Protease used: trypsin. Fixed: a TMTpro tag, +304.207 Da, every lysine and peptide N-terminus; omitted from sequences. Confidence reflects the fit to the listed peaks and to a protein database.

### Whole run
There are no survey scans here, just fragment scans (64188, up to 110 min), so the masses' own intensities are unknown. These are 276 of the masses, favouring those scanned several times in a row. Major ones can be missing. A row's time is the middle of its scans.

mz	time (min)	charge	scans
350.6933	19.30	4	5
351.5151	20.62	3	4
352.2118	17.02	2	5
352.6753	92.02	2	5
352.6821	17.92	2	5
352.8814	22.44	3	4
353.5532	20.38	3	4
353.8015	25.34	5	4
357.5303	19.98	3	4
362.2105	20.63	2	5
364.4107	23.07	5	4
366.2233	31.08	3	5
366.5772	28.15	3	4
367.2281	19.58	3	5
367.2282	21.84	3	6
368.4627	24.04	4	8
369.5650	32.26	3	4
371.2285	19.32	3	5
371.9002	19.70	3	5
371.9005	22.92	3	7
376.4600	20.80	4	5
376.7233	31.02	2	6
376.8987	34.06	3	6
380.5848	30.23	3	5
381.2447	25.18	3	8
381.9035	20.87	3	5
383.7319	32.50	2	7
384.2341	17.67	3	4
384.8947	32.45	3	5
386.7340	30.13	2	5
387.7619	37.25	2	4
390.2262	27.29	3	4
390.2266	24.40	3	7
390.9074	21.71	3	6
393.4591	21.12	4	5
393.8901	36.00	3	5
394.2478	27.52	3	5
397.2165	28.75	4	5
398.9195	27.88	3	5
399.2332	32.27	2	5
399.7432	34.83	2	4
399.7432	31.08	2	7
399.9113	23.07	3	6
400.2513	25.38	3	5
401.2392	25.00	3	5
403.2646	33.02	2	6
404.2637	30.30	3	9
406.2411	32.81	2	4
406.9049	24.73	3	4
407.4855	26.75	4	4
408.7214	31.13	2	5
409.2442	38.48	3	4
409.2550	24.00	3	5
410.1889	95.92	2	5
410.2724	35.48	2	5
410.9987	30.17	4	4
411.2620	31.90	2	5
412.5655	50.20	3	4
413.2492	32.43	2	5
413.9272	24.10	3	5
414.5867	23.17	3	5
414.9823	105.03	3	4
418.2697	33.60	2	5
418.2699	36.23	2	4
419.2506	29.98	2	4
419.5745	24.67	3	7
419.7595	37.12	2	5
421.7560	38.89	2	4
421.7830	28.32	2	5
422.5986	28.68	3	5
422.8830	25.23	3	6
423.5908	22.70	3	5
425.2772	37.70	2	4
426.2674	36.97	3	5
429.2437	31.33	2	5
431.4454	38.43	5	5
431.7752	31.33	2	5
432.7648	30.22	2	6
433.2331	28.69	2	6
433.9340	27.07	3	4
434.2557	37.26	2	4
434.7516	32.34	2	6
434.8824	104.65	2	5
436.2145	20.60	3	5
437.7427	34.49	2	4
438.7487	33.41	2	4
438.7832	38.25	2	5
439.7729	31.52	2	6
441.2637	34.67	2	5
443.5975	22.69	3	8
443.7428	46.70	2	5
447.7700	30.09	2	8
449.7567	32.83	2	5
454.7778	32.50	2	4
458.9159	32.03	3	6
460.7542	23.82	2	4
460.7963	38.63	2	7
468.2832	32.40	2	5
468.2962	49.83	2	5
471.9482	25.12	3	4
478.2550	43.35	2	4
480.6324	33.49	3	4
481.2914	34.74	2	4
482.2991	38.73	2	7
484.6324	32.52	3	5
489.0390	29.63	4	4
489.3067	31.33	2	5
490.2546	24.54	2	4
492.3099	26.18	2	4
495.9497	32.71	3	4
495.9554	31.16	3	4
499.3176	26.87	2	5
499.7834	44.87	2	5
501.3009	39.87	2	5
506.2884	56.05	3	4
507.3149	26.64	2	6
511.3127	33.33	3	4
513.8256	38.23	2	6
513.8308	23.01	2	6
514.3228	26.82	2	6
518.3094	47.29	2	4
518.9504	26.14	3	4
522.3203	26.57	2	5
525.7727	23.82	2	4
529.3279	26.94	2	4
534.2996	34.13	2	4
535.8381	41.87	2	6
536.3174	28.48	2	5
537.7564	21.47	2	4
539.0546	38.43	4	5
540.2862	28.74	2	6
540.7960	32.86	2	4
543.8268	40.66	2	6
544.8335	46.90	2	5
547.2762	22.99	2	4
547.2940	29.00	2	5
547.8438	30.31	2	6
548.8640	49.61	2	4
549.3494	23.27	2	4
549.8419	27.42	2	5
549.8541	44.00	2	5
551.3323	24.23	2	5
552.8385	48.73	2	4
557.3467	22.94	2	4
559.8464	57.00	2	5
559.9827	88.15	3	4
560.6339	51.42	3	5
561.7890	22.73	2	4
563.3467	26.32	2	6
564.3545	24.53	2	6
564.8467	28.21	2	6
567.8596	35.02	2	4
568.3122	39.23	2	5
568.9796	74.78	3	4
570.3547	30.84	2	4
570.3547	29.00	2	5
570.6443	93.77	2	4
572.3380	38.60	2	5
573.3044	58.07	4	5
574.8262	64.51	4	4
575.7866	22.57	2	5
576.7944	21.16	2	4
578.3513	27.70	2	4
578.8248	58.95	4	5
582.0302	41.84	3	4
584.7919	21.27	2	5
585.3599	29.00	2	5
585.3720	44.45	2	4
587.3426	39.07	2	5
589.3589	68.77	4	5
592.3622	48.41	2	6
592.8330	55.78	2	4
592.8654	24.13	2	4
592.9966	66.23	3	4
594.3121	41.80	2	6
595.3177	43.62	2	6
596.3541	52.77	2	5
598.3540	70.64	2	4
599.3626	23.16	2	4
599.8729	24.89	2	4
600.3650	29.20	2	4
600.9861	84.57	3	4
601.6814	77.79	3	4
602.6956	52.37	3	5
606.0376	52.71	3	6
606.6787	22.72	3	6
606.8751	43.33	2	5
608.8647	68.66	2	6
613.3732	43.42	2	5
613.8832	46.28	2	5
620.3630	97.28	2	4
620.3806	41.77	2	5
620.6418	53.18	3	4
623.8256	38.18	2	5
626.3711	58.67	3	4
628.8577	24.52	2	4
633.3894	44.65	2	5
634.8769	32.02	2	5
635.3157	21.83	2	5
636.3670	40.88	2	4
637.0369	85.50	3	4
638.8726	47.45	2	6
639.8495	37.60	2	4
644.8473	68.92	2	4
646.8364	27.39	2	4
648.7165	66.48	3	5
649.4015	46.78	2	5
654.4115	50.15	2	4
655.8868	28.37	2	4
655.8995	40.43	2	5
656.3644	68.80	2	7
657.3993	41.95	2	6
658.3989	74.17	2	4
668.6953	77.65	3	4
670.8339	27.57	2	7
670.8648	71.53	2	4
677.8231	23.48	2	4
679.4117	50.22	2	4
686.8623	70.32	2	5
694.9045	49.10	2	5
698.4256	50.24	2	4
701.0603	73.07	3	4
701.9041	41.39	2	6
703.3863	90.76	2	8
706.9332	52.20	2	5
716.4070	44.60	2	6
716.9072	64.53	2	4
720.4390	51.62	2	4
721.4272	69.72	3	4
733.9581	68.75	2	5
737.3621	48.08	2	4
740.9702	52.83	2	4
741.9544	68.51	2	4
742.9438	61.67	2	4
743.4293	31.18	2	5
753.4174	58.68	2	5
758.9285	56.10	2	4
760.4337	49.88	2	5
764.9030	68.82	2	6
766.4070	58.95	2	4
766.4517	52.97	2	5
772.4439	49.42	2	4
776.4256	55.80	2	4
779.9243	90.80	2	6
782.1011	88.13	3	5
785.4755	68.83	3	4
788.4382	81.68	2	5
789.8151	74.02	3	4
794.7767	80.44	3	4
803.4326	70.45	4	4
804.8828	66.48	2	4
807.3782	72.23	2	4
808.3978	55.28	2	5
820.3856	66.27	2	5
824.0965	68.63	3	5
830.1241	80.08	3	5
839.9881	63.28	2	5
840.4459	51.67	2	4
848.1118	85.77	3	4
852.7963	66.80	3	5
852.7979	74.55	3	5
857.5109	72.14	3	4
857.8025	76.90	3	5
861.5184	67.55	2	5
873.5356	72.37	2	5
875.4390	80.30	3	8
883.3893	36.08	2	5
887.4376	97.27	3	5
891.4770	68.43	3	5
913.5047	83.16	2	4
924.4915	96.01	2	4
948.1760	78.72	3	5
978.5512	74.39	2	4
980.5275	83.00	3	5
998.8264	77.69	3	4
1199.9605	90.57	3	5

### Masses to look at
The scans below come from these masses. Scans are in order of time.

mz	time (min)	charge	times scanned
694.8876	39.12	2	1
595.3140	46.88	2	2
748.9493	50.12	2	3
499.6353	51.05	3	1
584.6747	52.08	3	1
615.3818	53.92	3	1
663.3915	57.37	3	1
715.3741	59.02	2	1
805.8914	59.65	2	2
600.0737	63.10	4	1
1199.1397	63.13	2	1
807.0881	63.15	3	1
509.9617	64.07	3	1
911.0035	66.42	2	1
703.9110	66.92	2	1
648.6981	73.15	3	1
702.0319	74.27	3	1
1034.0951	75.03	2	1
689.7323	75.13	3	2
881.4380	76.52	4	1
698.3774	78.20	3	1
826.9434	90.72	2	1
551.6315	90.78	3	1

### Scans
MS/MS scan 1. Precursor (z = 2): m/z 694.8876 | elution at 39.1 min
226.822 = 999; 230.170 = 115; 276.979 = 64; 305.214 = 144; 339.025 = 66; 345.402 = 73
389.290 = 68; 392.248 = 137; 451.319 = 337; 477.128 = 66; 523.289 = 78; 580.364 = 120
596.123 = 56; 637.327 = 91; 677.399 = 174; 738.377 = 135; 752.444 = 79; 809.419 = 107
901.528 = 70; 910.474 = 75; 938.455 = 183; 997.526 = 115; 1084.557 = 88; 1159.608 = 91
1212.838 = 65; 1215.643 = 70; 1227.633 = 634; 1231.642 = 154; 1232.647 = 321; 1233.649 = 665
Peak annotations: y1 (451.319) | b6 (938.455) | tag ion (305.214) | b1 (392.248) | b4 (738.377) | y2 (580.364) | y6 (997.526) | b5 (809.419) | b3 (637.327) | y4 (752.444) | b2 (523.289)
Rank 1: SMNTAEK
Probability: 0.99

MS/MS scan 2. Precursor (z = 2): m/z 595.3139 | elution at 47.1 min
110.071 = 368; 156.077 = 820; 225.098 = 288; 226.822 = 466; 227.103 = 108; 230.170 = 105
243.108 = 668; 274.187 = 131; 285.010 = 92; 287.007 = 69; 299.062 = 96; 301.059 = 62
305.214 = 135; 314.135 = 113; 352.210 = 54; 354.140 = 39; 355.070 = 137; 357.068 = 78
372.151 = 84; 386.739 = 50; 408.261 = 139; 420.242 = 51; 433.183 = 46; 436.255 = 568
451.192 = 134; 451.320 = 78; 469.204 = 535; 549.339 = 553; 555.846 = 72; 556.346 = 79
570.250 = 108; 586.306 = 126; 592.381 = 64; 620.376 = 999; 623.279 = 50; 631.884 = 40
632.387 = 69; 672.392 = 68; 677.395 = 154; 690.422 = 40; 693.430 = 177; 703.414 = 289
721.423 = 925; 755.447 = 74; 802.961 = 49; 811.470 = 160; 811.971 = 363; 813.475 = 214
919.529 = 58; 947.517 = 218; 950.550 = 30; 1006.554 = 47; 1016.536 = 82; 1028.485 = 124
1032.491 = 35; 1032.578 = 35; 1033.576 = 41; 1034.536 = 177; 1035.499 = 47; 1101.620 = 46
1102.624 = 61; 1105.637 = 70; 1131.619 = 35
Peak annotations: b3 (620.376) | b4 (721.423) | y1 (156.077) | y2 (243.108) | b1 (436.255) | b2 (549.339) | y4 (469.204) | imm(H) (110.071) | b4-H2O (703.414) | y2-H2O (225.098) | b6 (947.517) | a4 (693.430) | a1 (408.261) | tag ion (305.214) | y4-H2O (451.192) | prec-H2O 2+ (586.306) | internal PES (314.135) | y5 (570.250) | internal PE (227.103) | y3 (372.151) | b7-H2O (1016.536) | a3 (592.381) | a6 (919.529) | y6-H2O (623.279) | y3-H2O (354.140)
Rank 1: MIATPESH
Probability: 0.99

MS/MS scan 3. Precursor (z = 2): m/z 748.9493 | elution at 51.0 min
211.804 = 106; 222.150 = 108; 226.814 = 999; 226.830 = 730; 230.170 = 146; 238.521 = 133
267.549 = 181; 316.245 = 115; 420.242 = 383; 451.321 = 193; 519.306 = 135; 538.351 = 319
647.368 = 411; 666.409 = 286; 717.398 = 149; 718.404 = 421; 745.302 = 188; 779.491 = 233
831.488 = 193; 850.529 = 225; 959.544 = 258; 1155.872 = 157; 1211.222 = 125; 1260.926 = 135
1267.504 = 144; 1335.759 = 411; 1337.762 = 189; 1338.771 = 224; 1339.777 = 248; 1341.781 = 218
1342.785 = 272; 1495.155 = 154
Peak annotations: b4 (718.404) | b3 (647.368) | b1 (420.242) | y2 (538.351) | y3 (666.409) | b6 (959.544) | y4 (779.491) | y5 (850.529) | y1 (451.321) | b5 (831.488) | b2 (519.306)
Rank 1: DVQALQSK
Probability: 0.99

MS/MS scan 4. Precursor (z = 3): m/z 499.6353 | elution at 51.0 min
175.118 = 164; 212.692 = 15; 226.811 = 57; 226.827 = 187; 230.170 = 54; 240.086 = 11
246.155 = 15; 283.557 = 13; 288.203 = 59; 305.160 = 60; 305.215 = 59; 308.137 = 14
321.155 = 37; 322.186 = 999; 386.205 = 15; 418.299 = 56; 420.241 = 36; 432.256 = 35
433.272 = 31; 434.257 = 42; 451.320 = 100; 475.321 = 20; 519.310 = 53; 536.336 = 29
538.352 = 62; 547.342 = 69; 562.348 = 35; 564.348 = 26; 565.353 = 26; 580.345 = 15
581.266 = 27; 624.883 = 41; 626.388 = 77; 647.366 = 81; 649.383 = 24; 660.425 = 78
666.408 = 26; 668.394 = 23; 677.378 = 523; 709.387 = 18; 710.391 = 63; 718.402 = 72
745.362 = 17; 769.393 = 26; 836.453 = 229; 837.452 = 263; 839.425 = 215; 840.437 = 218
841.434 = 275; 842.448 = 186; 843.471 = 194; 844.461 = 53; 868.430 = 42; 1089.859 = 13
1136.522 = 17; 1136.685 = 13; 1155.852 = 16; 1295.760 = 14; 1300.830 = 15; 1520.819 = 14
Same neutral mass as scan 3, in a different charge state and at about the same time. Shared peaks include that scan's b1, b2, b3, b4, y1, y2 and y3.
Peak annotations: y1 (451.320) | b3 (647.366) | b4 (718.402) | y2 (538.352) | tag ion (305.215) | b2 (519.310) | b1 (420.241) | y3 (666.408) | y3-NH3 (649.383)
Rank 1: DVQALQSK
Probability: 0.90

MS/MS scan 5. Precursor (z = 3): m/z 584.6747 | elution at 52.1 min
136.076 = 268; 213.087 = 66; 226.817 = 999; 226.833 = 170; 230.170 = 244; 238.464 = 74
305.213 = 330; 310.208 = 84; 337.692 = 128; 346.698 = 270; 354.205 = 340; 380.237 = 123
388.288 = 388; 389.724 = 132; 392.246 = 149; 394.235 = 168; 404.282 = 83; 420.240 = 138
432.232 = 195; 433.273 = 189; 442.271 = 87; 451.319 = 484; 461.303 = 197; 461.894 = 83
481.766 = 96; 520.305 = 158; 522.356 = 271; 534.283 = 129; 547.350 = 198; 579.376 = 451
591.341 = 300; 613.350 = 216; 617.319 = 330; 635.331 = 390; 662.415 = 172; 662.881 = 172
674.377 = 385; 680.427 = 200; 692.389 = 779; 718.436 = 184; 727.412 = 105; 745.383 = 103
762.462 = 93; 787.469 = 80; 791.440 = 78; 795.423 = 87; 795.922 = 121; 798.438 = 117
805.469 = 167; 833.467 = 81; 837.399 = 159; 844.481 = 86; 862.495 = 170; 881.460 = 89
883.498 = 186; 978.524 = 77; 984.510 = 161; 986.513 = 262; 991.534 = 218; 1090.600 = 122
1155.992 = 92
Peak annotations: b4 (692.389) | b4-H2O (674.377) | tag ion (305.213) | b3 (591.341) | b7 (991.534) | b1 (433.273) | internal GEVK (718.436) | y3 (662.415) | b6 (862.495) | b5 (805.469) | b2 (520.305) | b8 (1090.600) | b6-H2O (844.481) | b5-H2O (787.469) | y2-NH3 (213.087)
Rank 1: QSATLGEVKNP
Probability: 0.95

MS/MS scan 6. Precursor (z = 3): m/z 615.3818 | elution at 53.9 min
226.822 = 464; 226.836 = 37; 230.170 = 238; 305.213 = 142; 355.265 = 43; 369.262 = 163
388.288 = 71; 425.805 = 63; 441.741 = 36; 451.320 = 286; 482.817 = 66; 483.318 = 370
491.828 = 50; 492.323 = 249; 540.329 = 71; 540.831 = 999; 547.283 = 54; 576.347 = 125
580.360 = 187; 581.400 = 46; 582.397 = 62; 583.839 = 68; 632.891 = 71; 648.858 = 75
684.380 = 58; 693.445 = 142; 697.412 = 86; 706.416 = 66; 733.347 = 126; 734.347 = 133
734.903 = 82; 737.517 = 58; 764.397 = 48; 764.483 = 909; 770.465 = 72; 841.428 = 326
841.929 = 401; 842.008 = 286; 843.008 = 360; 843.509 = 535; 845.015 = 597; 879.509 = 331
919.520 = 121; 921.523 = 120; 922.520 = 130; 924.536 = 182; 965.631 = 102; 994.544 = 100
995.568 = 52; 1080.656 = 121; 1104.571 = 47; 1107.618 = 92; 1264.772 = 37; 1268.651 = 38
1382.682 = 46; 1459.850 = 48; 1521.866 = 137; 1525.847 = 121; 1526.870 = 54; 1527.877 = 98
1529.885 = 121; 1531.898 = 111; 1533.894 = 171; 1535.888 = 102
Peak annotations: b4 2+ (540.831) | y4 (764.483) | b3 2+ (483.318) | y5 (879.509) | y1 (451.320) | b1 2+ (369.262) | tag ion (305.213) | y3 (693.445) | b5 2+ (576.347) | b4 (1080.656) | b3 (965.631) | y7 (1107.618) | b7 2+ (697.412) | b1 (737.517)
Rank 1: KVEDAELK
Probability: 0.85
Also possible: KVEDALEK [0.10]
Two adjacent residues could be the other way round.

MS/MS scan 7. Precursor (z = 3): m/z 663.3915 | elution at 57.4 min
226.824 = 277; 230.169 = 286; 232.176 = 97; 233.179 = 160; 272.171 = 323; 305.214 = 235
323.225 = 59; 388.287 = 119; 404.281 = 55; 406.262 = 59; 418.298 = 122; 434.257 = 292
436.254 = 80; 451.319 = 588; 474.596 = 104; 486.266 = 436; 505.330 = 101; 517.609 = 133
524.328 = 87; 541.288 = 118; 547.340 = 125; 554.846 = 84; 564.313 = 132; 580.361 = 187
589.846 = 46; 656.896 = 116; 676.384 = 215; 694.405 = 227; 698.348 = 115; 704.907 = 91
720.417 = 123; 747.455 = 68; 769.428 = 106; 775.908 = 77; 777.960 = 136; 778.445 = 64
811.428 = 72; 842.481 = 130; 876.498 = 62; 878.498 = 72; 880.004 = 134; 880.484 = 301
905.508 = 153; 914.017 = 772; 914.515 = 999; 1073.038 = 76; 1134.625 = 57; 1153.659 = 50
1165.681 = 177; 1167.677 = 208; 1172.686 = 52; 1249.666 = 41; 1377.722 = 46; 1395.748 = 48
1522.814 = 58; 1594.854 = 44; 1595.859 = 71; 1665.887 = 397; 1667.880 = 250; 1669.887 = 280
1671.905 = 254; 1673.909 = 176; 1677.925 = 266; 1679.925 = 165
Peak annotations: y1 (451.319) | y4 (880.484) | b1 (434.257) | tag ion (305.214) | y3 (694.405) | b3 (676.384) | y2 (580.361) | y7 2+ (777.960) | b2 (547.340) | y5 2+ (656.896) | b7 2+ (769.428) | b6 2+ (704.907) | b4 2+ (554.846) | a1 (406.262)
Rank 1: EIEKWNEK
Probability: 0.99

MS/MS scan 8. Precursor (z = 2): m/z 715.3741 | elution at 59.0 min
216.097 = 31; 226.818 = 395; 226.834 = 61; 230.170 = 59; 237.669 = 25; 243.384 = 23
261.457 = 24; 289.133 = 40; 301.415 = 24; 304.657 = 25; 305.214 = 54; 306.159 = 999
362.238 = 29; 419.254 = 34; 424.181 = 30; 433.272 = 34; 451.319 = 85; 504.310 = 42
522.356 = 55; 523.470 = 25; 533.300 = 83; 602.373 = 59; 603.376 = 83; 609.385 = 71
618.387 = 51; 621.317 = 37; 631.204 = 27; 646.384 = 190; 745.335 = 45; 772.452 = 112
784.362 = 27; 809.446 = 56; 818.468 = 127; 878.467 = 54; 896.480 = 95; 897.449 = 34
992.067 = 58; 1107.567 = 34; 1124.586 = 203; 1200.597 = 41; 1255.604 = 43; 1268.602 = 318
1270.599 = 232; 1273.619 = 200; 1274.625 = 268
Peak annotations: y2 (306.159) | b8 (1124.586) | b4 (646.384) | b6 (896.480) | b3 (533.300) | b5 (809.446) | b6-H2O (878.467) | tag ion (305.214) | a4 (618.387) | y2-NH3 (289.133) | y7 (897.449) | b8-NH3 (1107.567) | b2 (419.254) | b1 (362.238) | y6 (784.362)
Rank 1: GGNIYSIDMR
Probability: 0.99
Probably co-isolated: QAVTNPENTIYSAK/3 at m/z 715.40, with y1 (451.319) | b2 (504.310) | y2 (522.356) | b3 (603.376) | y3 (609.385) | y4 (772.452) | b5 (818.468)

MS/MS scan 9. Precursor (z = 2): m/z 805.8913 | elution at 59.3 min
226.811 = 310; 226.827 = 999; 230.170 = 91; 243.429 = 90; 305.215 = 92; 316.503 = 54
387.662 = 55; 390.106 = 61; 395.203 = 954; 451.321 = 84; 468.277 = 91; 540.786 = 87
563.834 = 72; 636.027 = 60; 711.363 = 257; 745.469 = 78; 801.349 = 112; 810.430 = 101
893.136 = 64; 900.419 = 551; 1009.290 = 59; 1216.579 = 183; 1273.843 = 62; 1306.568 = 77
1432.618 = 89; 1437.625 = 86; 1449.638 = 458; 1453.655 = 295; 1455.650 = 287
Peak annotations: none
Rank 1: no peptide assigned

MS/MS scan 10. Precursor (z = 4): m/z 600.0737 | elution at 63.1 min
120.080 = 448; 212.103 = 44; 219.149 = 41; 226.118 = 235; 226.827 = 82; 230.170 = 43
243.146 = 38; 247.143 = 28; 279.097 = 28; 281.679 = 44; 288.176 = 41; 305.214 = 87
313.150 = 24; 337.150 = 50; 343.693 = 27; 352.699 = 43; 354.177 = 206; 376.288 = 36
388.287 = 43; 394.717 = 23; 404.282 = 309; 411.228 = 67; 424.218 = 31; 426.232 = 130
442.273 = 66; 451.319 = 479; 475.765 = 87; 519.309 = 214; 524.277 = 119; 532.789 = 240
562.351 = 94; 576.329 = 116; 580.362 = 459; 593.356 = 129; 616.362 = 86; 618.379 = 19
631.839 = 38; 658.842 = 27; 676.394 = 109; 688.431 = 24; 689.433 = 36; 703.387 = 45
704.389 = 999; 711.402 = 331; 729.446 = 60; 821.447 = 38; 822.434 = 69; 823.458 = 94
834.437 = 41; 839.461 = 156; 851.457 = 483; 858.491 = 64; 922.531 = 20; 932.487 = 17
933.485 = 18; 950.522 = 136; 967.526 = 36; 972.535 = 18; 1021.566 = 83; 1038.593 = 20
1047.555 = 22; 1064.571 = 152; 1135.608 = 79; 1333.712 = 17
Peak annotations: b4 (704.389) | b5 (851.457) | y1 (451.319) | y2 (580.362) | imm(F) (120.080) | y3 (711.402) | b1 (404.282) | y6 2+ (532.789) | internal PQ (226.118) | b2 (519.309) | internal PQQ (354.177) | y4 (839.461) | y6 (1064.571) | b6 (950.522) | y6-NH3 2+ (524.277) | b3 (576.329) | a4 (676.394) | a5 (823.458) | y2-H2O (562.351) | tag ion (305.214) | b7 (1021.566) | b8 (1135.608) | y4-NH3 (822.434) | y4-H2O 2+ (411.228) | internal NP (212.103) | y2-H2O 2+ (281.679) | internal FV-CO (219.149) | b5-NH3 (834.437) | y4-H2O (821.447) | y8 2+ (631.839) | y5 (967.526) | a1 (376.288) | internal PTPQ (424.218) | internal FV (247.143) | internal NPT (313.150) | a6 (922.531) | b10 (1333.712)
Rank 1: VDGQFVANPTPQQMEK
Probability: 0.99

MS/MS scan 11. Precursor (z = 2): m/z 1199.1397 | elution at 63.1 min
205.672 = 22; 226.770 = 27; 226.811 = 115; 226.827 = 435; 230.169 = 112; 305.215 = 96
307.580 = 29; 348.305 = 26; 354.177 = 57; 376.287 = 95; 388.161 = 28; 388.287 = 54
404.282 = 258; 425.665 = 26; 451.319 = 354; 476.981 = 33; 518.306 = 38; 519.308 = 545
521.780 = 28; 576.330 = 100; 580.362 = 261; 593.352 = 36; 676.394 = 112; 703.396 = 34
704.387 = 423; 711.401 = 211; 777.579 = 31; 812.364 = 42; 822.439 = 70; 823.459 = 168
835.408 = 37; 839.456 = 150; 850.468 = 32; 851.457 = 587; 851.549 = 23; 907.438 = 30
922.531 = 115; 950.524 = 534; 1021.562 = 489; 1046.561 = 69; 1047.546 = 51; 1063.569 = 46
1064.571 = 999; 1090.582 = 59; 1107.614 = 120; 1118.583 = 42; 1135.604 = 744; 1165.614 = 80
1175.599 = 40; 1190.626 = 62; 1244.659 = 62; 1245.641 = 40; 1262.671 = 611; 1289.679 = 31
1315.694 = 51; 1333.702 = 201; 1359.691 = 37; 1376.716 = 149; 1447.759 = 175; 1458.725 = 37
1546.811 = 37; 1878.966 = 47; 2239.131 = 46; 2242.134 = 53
The same neutral mass as scan 10, at another charge and at about the same time. Recurring here: scan 10's b7, b8, b10, y1, y2, y3, y4 and y6.
Peak annotations: y6 (1064.571) | b8 (1135.604) | y8 (1262.671) | b5 (851.457) | b2 (519.308) | b6 (950.524) | b7 (1021.562) | b4 (704.387) | y1 (451.319) | y2 (580.362) | b1 (404.282) | y3 (711.401) | b10 (1333.702) | y10 (1447.759) | a5 (823.459) | y4 (839.456) | y9 (1376.716) | a8 (1107.614) | a6 (922.531) | a4 (676.394) | b3 (576.330) | tag ion (305.215) | a1 (376.287) | y7 (1165.614) | y4-NH3 (822.439) | y6-H2O (1046.561) | y8-H2O (1244.659) | prec-NH3 2+ (1190.626) | internal PQQ (354.177) | b10-H2O (1315.694) | y6-NH3 (1047.546) | y14 (1878.966) | b8-NH3 (1118.583) | y8-NH3 (1245.641) | y9-NH3 (1359.691) | y11 (1546.811) | internal QQM (388.161)
Rank 1: VDGQFVANPTPQQMEK
Probability: 0.99

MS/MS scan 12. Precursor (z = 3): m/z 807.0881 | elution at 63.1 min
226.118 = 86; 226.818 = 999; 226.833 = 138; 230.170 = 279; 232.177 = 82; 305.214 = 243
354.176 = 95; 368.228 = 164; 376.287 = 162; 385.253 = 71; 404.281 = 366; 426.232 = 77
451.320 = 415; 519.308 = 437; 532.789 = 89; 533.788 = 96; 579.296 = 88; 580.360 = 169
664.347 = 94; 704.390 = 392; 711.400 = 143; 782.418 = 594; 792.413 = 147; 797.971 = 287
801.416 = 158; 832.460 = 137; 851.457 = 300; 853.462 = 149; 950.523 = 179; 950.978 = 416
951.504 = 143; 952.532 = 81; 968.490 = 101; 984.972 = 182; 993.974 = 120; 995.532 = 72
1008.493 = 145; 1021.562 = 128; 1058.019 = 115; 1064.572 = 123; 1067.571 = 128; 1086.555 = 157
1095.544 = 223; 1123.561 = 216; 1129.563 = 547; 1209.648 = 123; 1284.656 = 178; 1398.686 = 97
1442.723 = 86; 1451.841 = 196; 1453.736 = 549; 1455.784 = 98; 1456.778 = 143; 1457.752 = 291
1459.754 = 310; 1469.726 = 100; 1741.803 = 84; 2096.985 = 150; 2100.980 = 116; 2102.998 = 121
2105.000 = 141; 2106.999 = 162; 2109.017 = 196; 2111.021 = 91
Peak annotations: none
Rank 1: unassigned

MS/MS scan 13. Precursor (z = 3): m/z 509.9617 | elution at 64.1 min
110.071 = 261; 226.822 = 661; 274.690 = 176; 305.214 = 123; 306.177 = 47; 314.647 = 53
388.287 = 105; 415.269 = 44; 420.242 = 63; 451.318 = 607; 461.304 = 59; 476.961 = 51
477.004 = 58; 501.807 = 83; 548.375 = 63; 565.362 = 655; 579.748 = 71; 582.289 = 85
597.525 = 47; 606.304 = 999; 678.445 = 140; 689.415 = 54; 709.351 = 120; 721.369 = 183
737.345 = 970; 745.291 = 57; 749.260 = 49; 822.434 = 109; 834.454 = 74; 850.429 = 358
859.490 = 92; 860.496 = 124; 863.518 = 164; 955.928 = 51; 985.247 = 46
Peak annotations: b3 (606.304) | b4 (737.345) | y2 (565.362) | y1 (451.318) | b5 (850.429) | y3 (678.445) | tag ion (305.214) | a4 (709.351) | a5 (822.434) | b1 (420.242)
Rank 1: DADMLINK
Probability: 0.95

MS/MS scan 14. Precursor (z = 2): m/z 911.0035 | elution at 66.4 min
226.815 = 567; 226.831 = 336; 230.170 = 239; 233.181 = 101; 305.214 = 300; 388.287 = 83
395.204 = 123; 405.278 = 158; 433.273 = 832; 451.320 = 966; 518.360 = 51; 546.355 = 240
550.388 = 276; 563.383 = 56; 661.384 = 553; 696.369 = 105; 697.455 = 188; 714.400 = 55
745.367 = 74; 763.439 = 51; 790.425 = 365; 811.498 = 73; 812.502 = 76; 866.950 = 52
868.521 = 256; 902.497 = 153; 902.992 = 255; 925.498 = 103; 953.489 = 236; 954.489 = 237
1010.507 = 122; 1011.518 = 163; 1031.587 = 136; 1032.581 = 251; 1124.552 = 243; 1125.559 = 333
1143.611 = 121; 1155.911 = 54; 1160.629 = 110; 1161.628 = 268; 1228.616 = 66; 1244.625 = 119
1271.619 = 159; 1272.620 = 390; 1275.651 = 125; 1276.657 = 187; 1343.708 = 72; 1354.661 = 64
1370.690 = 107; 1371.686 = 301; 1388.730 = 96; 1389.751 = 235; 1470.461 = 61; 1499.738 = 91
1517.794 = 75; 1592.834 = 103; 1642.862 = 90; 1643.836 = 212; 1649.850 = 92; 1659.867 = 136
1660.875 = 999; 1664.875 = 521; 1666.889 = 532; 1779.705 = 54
Peak annotations: y1 (451.320) | b1 (433.273) | b3 (661.384) | b4 (790.425) | b7 iso1 (1125.559) | tag ion (305.214) | y2 (550.388) | y5 (868.521) | prec-NH3 2+ iso1 (902.992) | b7 (1124.552) | b2 (546.355) | b5 iso1 (954.489) | b5 (953.489) | y3 (697.455) | y8 iso1 (1276.657) | b8 (1271.619) | a1 (405.278) | prec-NH3 2+ (902.497) | y6 (1031.587) | y8 (1275.651) | b6 (1010.507) | y7 (1160.629) | b9 (1370.690) | a5 (925.498) | y9 (1388.730) | y4 iso1 (812.502) | y4 (811.498) | a2 (518.360)
Rank 1: QIDEYGNFVK
Probability: 0.99

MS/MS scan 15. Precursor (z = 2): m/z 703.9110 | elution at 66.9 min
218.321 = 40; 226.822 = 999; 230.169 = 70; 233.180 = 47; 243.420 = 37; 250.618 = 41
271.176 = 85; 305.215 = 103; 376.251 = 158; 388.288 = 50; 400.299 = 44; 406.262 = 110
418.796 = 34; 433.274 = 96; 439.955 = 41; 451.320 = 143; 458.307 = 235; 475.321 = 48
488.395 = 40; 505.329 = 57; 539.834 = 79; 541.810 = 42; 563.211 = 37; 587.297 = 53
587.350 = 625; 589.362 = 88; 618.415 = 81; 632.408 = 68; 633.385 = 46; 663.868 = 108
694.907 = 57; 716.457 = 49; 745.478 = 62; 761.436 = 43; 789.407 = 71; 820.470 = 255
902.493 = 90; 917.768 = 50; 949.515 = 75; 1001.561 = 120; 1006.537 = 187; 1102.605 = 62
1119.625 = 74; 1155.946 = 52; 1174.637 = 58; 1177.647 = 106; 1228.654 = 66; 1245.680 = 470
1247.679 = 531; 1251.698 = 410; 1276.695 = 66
Peak annotations: y5 (587.350) | b5 (820.470) | y4 (458.307) | b7 (1006.537) | y9 (1001.561) | b1 (406.262) | tag ion (305.215) | y8 (902.493) | y2-NH3 (271.176) | b3 (618.415) | b6 (949.515) | b8 (1119.625) | y7 (789.407) | prec-H2O 2+ (694.907) | b2 (505.329)
Rank 1: TVLSDEGILR
Probability: 0.99

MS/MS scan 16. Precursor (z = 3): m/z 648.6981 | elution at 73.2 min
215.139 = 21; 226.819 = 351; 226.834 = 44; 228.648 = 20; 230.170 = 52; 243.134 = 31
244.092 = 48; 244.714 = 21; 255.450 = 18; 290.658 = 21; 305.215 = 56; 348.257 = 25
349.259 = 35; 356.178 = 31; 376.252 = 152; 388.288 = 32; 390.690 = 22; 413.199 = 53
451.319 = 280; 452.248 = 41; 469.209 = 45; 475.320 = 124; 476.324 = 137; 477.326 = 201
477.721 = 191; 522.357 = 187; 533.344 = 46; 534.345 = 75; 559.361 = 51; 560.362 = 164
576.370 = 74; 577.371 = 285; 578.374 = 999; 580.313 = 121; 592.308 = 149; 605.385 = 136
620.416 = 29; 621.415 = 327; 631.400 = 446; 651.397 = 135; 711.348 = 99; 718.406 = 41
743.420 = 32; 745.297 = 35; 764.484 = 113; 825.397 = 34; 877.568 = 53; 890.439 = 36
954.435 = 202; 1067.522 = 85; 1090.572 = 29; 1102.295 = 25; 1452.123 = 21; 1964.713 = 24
Peak annotations: y1 (451.319) | b5 (954.435) | y2 (522.357) | y3 (651.397) | b2 (580.313) | y4 (764.484) | b3 (711.348) | b6 (1067.522) | tag ion (305.215) | y5 (877.568) | b1 (452.248) | b5-CH4SO (890.439) | b4 (825.397)
Rank 1: M(ox)QMNEIILEAK
Probability: 0.99

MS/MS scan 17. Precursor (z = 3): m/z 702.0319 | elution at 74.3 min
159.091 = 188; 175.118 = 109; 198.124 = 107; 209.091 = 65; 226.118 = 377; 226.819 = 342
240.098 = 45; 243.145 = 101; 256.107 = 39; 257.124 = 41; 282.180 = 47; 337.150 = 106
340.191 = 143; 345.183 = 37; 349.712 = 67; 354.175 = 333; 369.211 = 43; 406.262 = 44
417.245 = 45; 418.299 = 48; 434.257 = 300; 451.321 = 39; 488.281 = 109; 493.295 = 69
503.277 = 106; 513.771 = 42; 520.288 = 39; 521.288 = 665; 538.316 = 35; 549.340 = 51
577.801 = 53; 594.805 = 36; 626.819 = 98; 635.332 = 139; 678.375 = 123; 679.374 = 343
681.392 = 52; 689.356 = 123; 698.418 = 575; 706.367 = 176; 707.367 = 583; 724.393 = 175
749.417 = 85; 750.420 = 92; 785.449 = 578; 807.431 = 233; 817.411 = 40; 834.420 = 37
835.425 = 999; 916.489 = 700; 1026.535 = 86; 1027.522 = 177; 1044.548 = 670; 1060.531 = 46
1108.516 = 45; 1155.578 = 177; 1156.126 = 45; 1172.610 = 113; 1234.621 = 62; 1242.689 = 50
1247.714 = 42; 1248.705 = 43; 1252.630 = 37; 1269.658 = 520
Peak annotations: b4 (835.425) | y8 (916.489) | y9 (1044.548) | b2 (521.288) | b3 (707.367) | y7 (785.449) | y6 (698.418) | y11 (1269.658) | internal QP (226.118) | a3 (679.374) | internal QPQ (354.175) | b1 (434.257) | a4 (807.431) | imm(W) (159.091) | y9-NH3 (1027.522) | y10-NH3 (1155.578) | y11 2+ (635.332) | b3-H2O (689.356) | y10 (1172.610) | y1 (175.118) | y4 (488.281) | internal QP-CO (198.124) | b2-H2O (503.277) | y11-NH3 2+ (626.819) | y9-H2O (1026.535) | a2 (493.295) | y6 2+ (349.712) | y10-H2O 2+ (577.801) | y6-NH3 (681.392) | internal PLA (282.180) | b6 (1060.531) | y3 (417.245) | a1 (406.262) | internal SPLA (369.211) | y9-H2O 2+ (513.771) | internal QQ (257.124) | b4-H2O (817.411) | y11-NH3 (1252.630)
Rank 1: ESWQPQQMSPLALER
Probability: 0.99

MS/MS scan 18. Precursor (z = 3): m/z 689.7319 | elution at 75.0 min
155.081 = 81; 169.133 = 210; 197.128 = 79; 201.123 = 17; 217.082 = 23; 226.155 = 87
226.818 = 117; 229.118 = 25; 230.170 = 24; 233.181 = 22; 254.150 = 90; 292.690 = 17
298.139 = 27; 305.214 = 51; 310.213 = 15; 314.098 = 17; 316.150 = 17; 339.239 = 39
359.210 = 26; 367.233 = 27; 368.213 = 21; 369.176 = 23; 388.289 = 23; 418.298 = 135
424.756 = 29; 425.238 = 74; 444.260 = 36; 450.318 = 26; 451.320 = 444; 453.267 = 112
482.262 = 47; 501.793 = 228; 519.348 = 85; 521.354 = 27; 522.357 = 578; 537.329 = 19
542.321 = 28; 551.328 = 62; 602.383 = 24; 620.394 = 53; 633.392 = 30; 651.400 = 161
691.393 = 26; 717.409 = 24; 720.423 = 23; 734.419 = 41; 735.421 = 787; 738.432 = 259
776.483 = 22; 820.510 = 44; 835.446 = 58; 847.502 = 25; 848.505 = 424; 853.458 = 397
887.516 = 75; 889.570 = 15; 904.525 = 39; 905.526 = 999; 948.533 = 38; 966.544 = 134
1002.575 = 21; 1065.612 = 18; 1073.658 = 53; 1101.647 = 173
Peak annotations: b6 (905.526) | b4 (735.421) | y2 (522.357) | y1 (451.320) | b5 (848.505) | y5 (853.458) | y4 (738.432) | internal PV-CO (169.133) | b8 (1101.647) | y3 (651.400) | b1 (418.298) | y6 (966.544) | internal GPV (254.150) | b2 (519.348) | internal GP (155.081) | internal PV (197.128) | b6-H2O (887.516) | internal PVID (425.238) | y5-H2O (835.446) | b3 (620.394) | a8 (1073.658) | tag ion (305.214) | a5 (820.510) | y6-H2O (948.533) | y3-H2O (633.392) | internal IGPV (367.233) | internal IDS-H2O (298.139) | internal DI (229.118) | b3-H2O (602.383) | b4-H2O (717.409) | y4-H2O (720.423) | internal TD (217.082) | b7 (1002.575) | y7 (1065.612) | internal IDS (316.150) | internal DI-CO (201.123) | internal PVI (310.213)
Rank 1: LTTDIGPVIDSEAK
Probability: 0.99

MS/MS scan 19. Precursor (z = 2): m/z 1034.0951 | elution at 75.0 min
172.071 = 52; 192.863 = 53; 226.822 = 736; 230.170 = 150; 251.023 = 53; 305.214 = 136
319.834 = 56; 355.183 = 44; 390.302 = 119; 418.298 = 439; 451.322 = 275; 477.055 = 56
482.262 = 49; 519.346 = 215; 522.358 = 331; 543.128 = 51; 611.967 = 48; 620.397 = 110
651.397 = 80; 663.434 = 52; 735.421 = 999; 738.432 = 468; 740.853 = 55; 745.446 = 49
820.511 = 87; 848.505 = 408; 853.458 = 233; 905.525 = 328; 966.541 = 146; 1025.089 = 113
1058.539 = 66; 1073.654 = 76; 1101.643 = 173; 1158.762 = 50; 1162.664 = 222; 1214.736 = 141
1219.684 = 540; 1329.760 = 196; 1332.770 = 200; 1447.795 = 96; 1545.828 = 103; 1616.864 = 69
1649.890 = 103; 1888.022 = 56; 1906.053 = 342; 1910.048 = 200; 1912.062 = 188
Same neutral mass as scan 18, at another charge and at about the same time. The peaks in common include scan 18's b6, b8, y1, y2, y3, y4, y5 and y6.
Peak annotations: b4 (735.421) | y9 (1219.684) | y4 (738.432) | b1 (418.298) | b5 (848.505) | y2 (522.358) | b6 (905.525) | y1 (451.322) | y5 (853.458) | y8 (1162.664) | b2 (519.346) | y10 (1332.770) | b10 (1329.760) | b8 (1101.643) | y6 (966.541) | b9 (1214.736) | tag ion (305.214) | a1 (390.302) | prec-H2O 2+ (1025.089) | b3 (620.397) | y13 (1649.890) | b12 (1545.828) | y11 (1447.795) | a5 (820.511) | y3 (651.397) | a8 (1073.654) | b13 (1616.864)
Rank 1: LTTDIGPVIDSEAK
Probability: 0.99

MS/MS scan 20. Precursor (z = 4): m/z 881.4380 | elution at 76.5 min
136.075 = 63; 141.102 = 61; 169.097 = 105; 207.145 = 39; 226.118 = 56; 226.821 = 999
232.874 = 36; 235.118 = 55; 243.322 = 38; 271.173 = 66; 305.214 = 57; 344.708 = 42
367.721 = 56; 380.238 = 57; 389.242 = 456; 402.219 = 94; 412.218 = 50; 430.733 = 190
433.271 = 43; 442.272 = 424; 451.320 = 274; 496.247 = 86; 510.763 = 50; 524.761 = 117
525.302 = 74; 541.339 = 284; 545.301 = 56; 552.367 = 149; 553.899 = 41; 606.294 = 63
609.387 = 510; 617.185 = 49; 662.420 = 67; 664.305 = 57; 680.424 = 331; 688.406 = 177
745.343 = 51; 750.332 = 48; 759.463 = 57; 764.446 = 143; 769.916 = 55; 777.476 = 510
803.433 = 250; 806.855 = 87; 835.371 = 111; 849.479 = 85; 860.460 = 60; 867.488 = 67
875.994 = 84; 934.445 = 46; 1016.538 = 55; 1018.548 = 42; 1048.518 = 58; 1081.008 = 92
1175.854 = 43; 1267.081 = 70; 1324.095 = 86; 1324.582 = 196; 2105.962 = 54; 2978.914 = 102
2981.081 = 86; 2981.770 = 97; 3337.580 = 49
Peak annotations: y3 (609.387) | y5 (777.476) | y5 2+ (389.242) | b1 (442.272) | y4 (680.424) | b2 (541.339) | y1 (451.320) | b4 (803.433) | b5 2+ (430.733) | b3 (688.406) | y2 (552.367) | b7 2+ (524.761) | internal PA (169.097) | b4 2+ (402.219) | b12 2+ (806.855) | b21 2+ (1324.095) | b6 2+ (496.247) | y4-H2O (662.420) | b2 2+ (271.173) | imm(Y) (136.075) | b8 2+ (606.294) | internal PA-CO (141.102) | b5 (860.460) | b7 (1048.518) | y5-H2O 2+ (380.238) | y5-H2O (759.463) | tag ion (305.214) | internal PAG (226.118) | internal PH (235.118) | internal NISP (412.218) | b3 2+ (344.708)
Rank 1: HVFN(deam)GMGYDGDNISPHLAWDDVPAGTK
Probability: 0.99

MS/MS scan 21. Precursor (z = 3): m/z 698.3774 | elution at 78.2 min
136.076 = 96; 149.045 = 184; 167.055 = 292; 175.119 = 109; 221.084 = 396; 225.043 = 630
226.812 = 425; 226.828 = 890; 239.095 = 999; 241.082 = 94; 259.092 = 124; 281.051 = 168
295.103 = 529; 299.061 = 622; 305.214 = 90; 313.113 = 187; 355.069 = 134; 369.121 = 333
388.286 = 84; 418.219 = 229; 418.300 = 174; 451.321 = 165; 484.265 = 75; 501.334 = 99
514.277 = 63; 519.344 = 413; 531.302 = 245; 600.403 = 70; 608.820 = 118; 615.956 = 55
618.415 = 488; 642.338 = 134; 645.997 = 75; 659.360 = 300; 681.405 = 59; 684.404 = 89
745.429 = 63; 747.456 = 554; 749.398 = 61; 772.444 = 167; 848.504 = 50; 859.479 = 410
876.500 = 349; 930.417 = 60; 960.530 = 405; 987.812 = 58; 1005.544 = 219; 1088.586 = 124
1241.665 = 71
Peak annotations: b4 (747.456) | b3 (618.415) | b2 (519.344) | y7 (859.479) | y8 (960.530) | b5 (876.500) | y5 (659.360) | y4 (531.302) | y3 (418.219) | b6 (1005.544) | b1 (418.300) | y6 (772.444) | y5-NH3 (642.338) | y9 (1088.586) | y1 (175.119) | b2-H2O (501.334) | tag ion (305.214) | b3-H2O (600.403) | y4-NH3 (514.277) | a5 (848.504)
Rank 1: LTVEEEQTSLQLGWR
Probability: 0.99

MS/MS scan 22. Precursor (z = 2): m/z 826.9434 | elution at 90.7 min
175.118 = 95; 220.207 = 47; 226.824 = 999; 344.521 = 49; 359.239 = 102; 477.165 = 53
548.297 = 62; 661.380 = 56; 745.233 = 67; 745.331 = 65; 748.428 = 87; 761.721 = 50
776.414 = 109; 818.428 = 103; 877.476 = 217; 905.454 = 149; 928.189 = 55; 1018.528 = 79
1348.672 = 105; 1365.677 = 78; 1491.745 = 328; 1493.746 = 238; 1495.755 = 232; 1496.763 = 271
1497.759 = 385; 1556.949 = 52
Peak annotations: y7 (877.476) | b5 (905.454) | b4 (776.414) | prec-NH3 2+ (818.428) | y3 (359.239) | y1 (175.118) | y6 (748.428) | b6 (1018.528) | b9 (1365.677) | b2 (548.297) | b3 (661.380)
Rank 1: NELDEIFEALR
Probability: 0.99

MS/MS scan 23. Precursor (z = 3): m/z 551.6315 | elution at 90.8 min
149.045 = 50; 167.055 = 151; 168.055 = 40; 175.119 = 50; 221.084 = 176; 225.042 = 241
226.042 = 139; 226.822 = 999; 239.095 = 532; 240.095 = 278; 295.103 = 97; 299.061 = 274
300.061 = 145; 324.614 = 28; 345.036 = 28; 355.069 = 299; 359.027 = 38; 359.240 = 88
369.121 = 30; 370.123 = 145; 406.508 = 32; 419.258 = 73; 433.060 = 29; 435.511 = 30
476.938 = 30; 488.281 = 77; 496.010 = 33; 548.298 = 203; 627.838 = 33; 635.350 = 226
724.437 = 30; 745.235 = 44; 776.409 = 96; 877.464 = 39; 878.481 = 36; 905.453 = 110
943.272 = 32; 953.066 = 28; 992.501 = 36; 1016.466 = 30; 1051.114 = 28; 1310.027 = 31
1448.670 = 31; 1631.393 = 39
The same neutral mass as scan 22, at another charge and at about the same time. Recurring here: scan 22's b2, b4, b5, y1 and y3.
Peak annotations: y5 (635.350) | b2 (548.298) | b5 (905.453) | b4 (776.409) | y3 (359.240) | y4 (488.281) | b1 (419.258) | y1 (175.119) | y8 (992.501)
Rank 1: NELDEIFEALR
Probability: 0.99

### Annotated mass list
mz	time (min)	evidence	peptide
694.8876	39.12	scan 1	SMNTAEK
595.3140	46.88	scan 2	MIATPESH
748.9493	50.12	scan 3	DVQALQSK
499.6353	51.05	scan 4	DVQALQSK
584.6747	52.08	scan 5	QSATLGEVKNP
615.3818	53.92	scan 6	KVEDAELK
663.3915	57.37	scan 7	EIEKWNEK
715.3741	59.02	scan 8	GGNIYSIDMR
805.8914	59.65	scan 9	unassigned
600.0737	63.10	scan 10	VDGQFVANPTPQQMEK
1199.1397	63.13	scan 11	VDGQFVANPTPQQMEK
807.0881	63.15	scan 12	unassigned
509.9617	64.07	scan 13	DADMLINK
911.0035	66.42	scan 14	QIDEYGNFVK
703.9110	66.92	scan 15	TVLSDEGILR
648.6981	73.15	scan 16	M(ox)QMNEIILEAK
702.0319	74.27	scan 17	ESWQPQQMSPLALER
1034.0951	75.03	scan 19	LTTDIGPVIDSEAK
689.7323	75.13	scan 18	LTTDIGPVIDSEAK
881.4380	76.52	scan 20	HVFN(deam)GMGYDGDNISPHLAWDDVPAGTK
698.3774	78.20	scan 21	LTVEEEQTSLQLGWR
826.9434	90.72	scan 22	NELDEIFEALR
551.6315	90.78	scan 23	NELDEIFEALR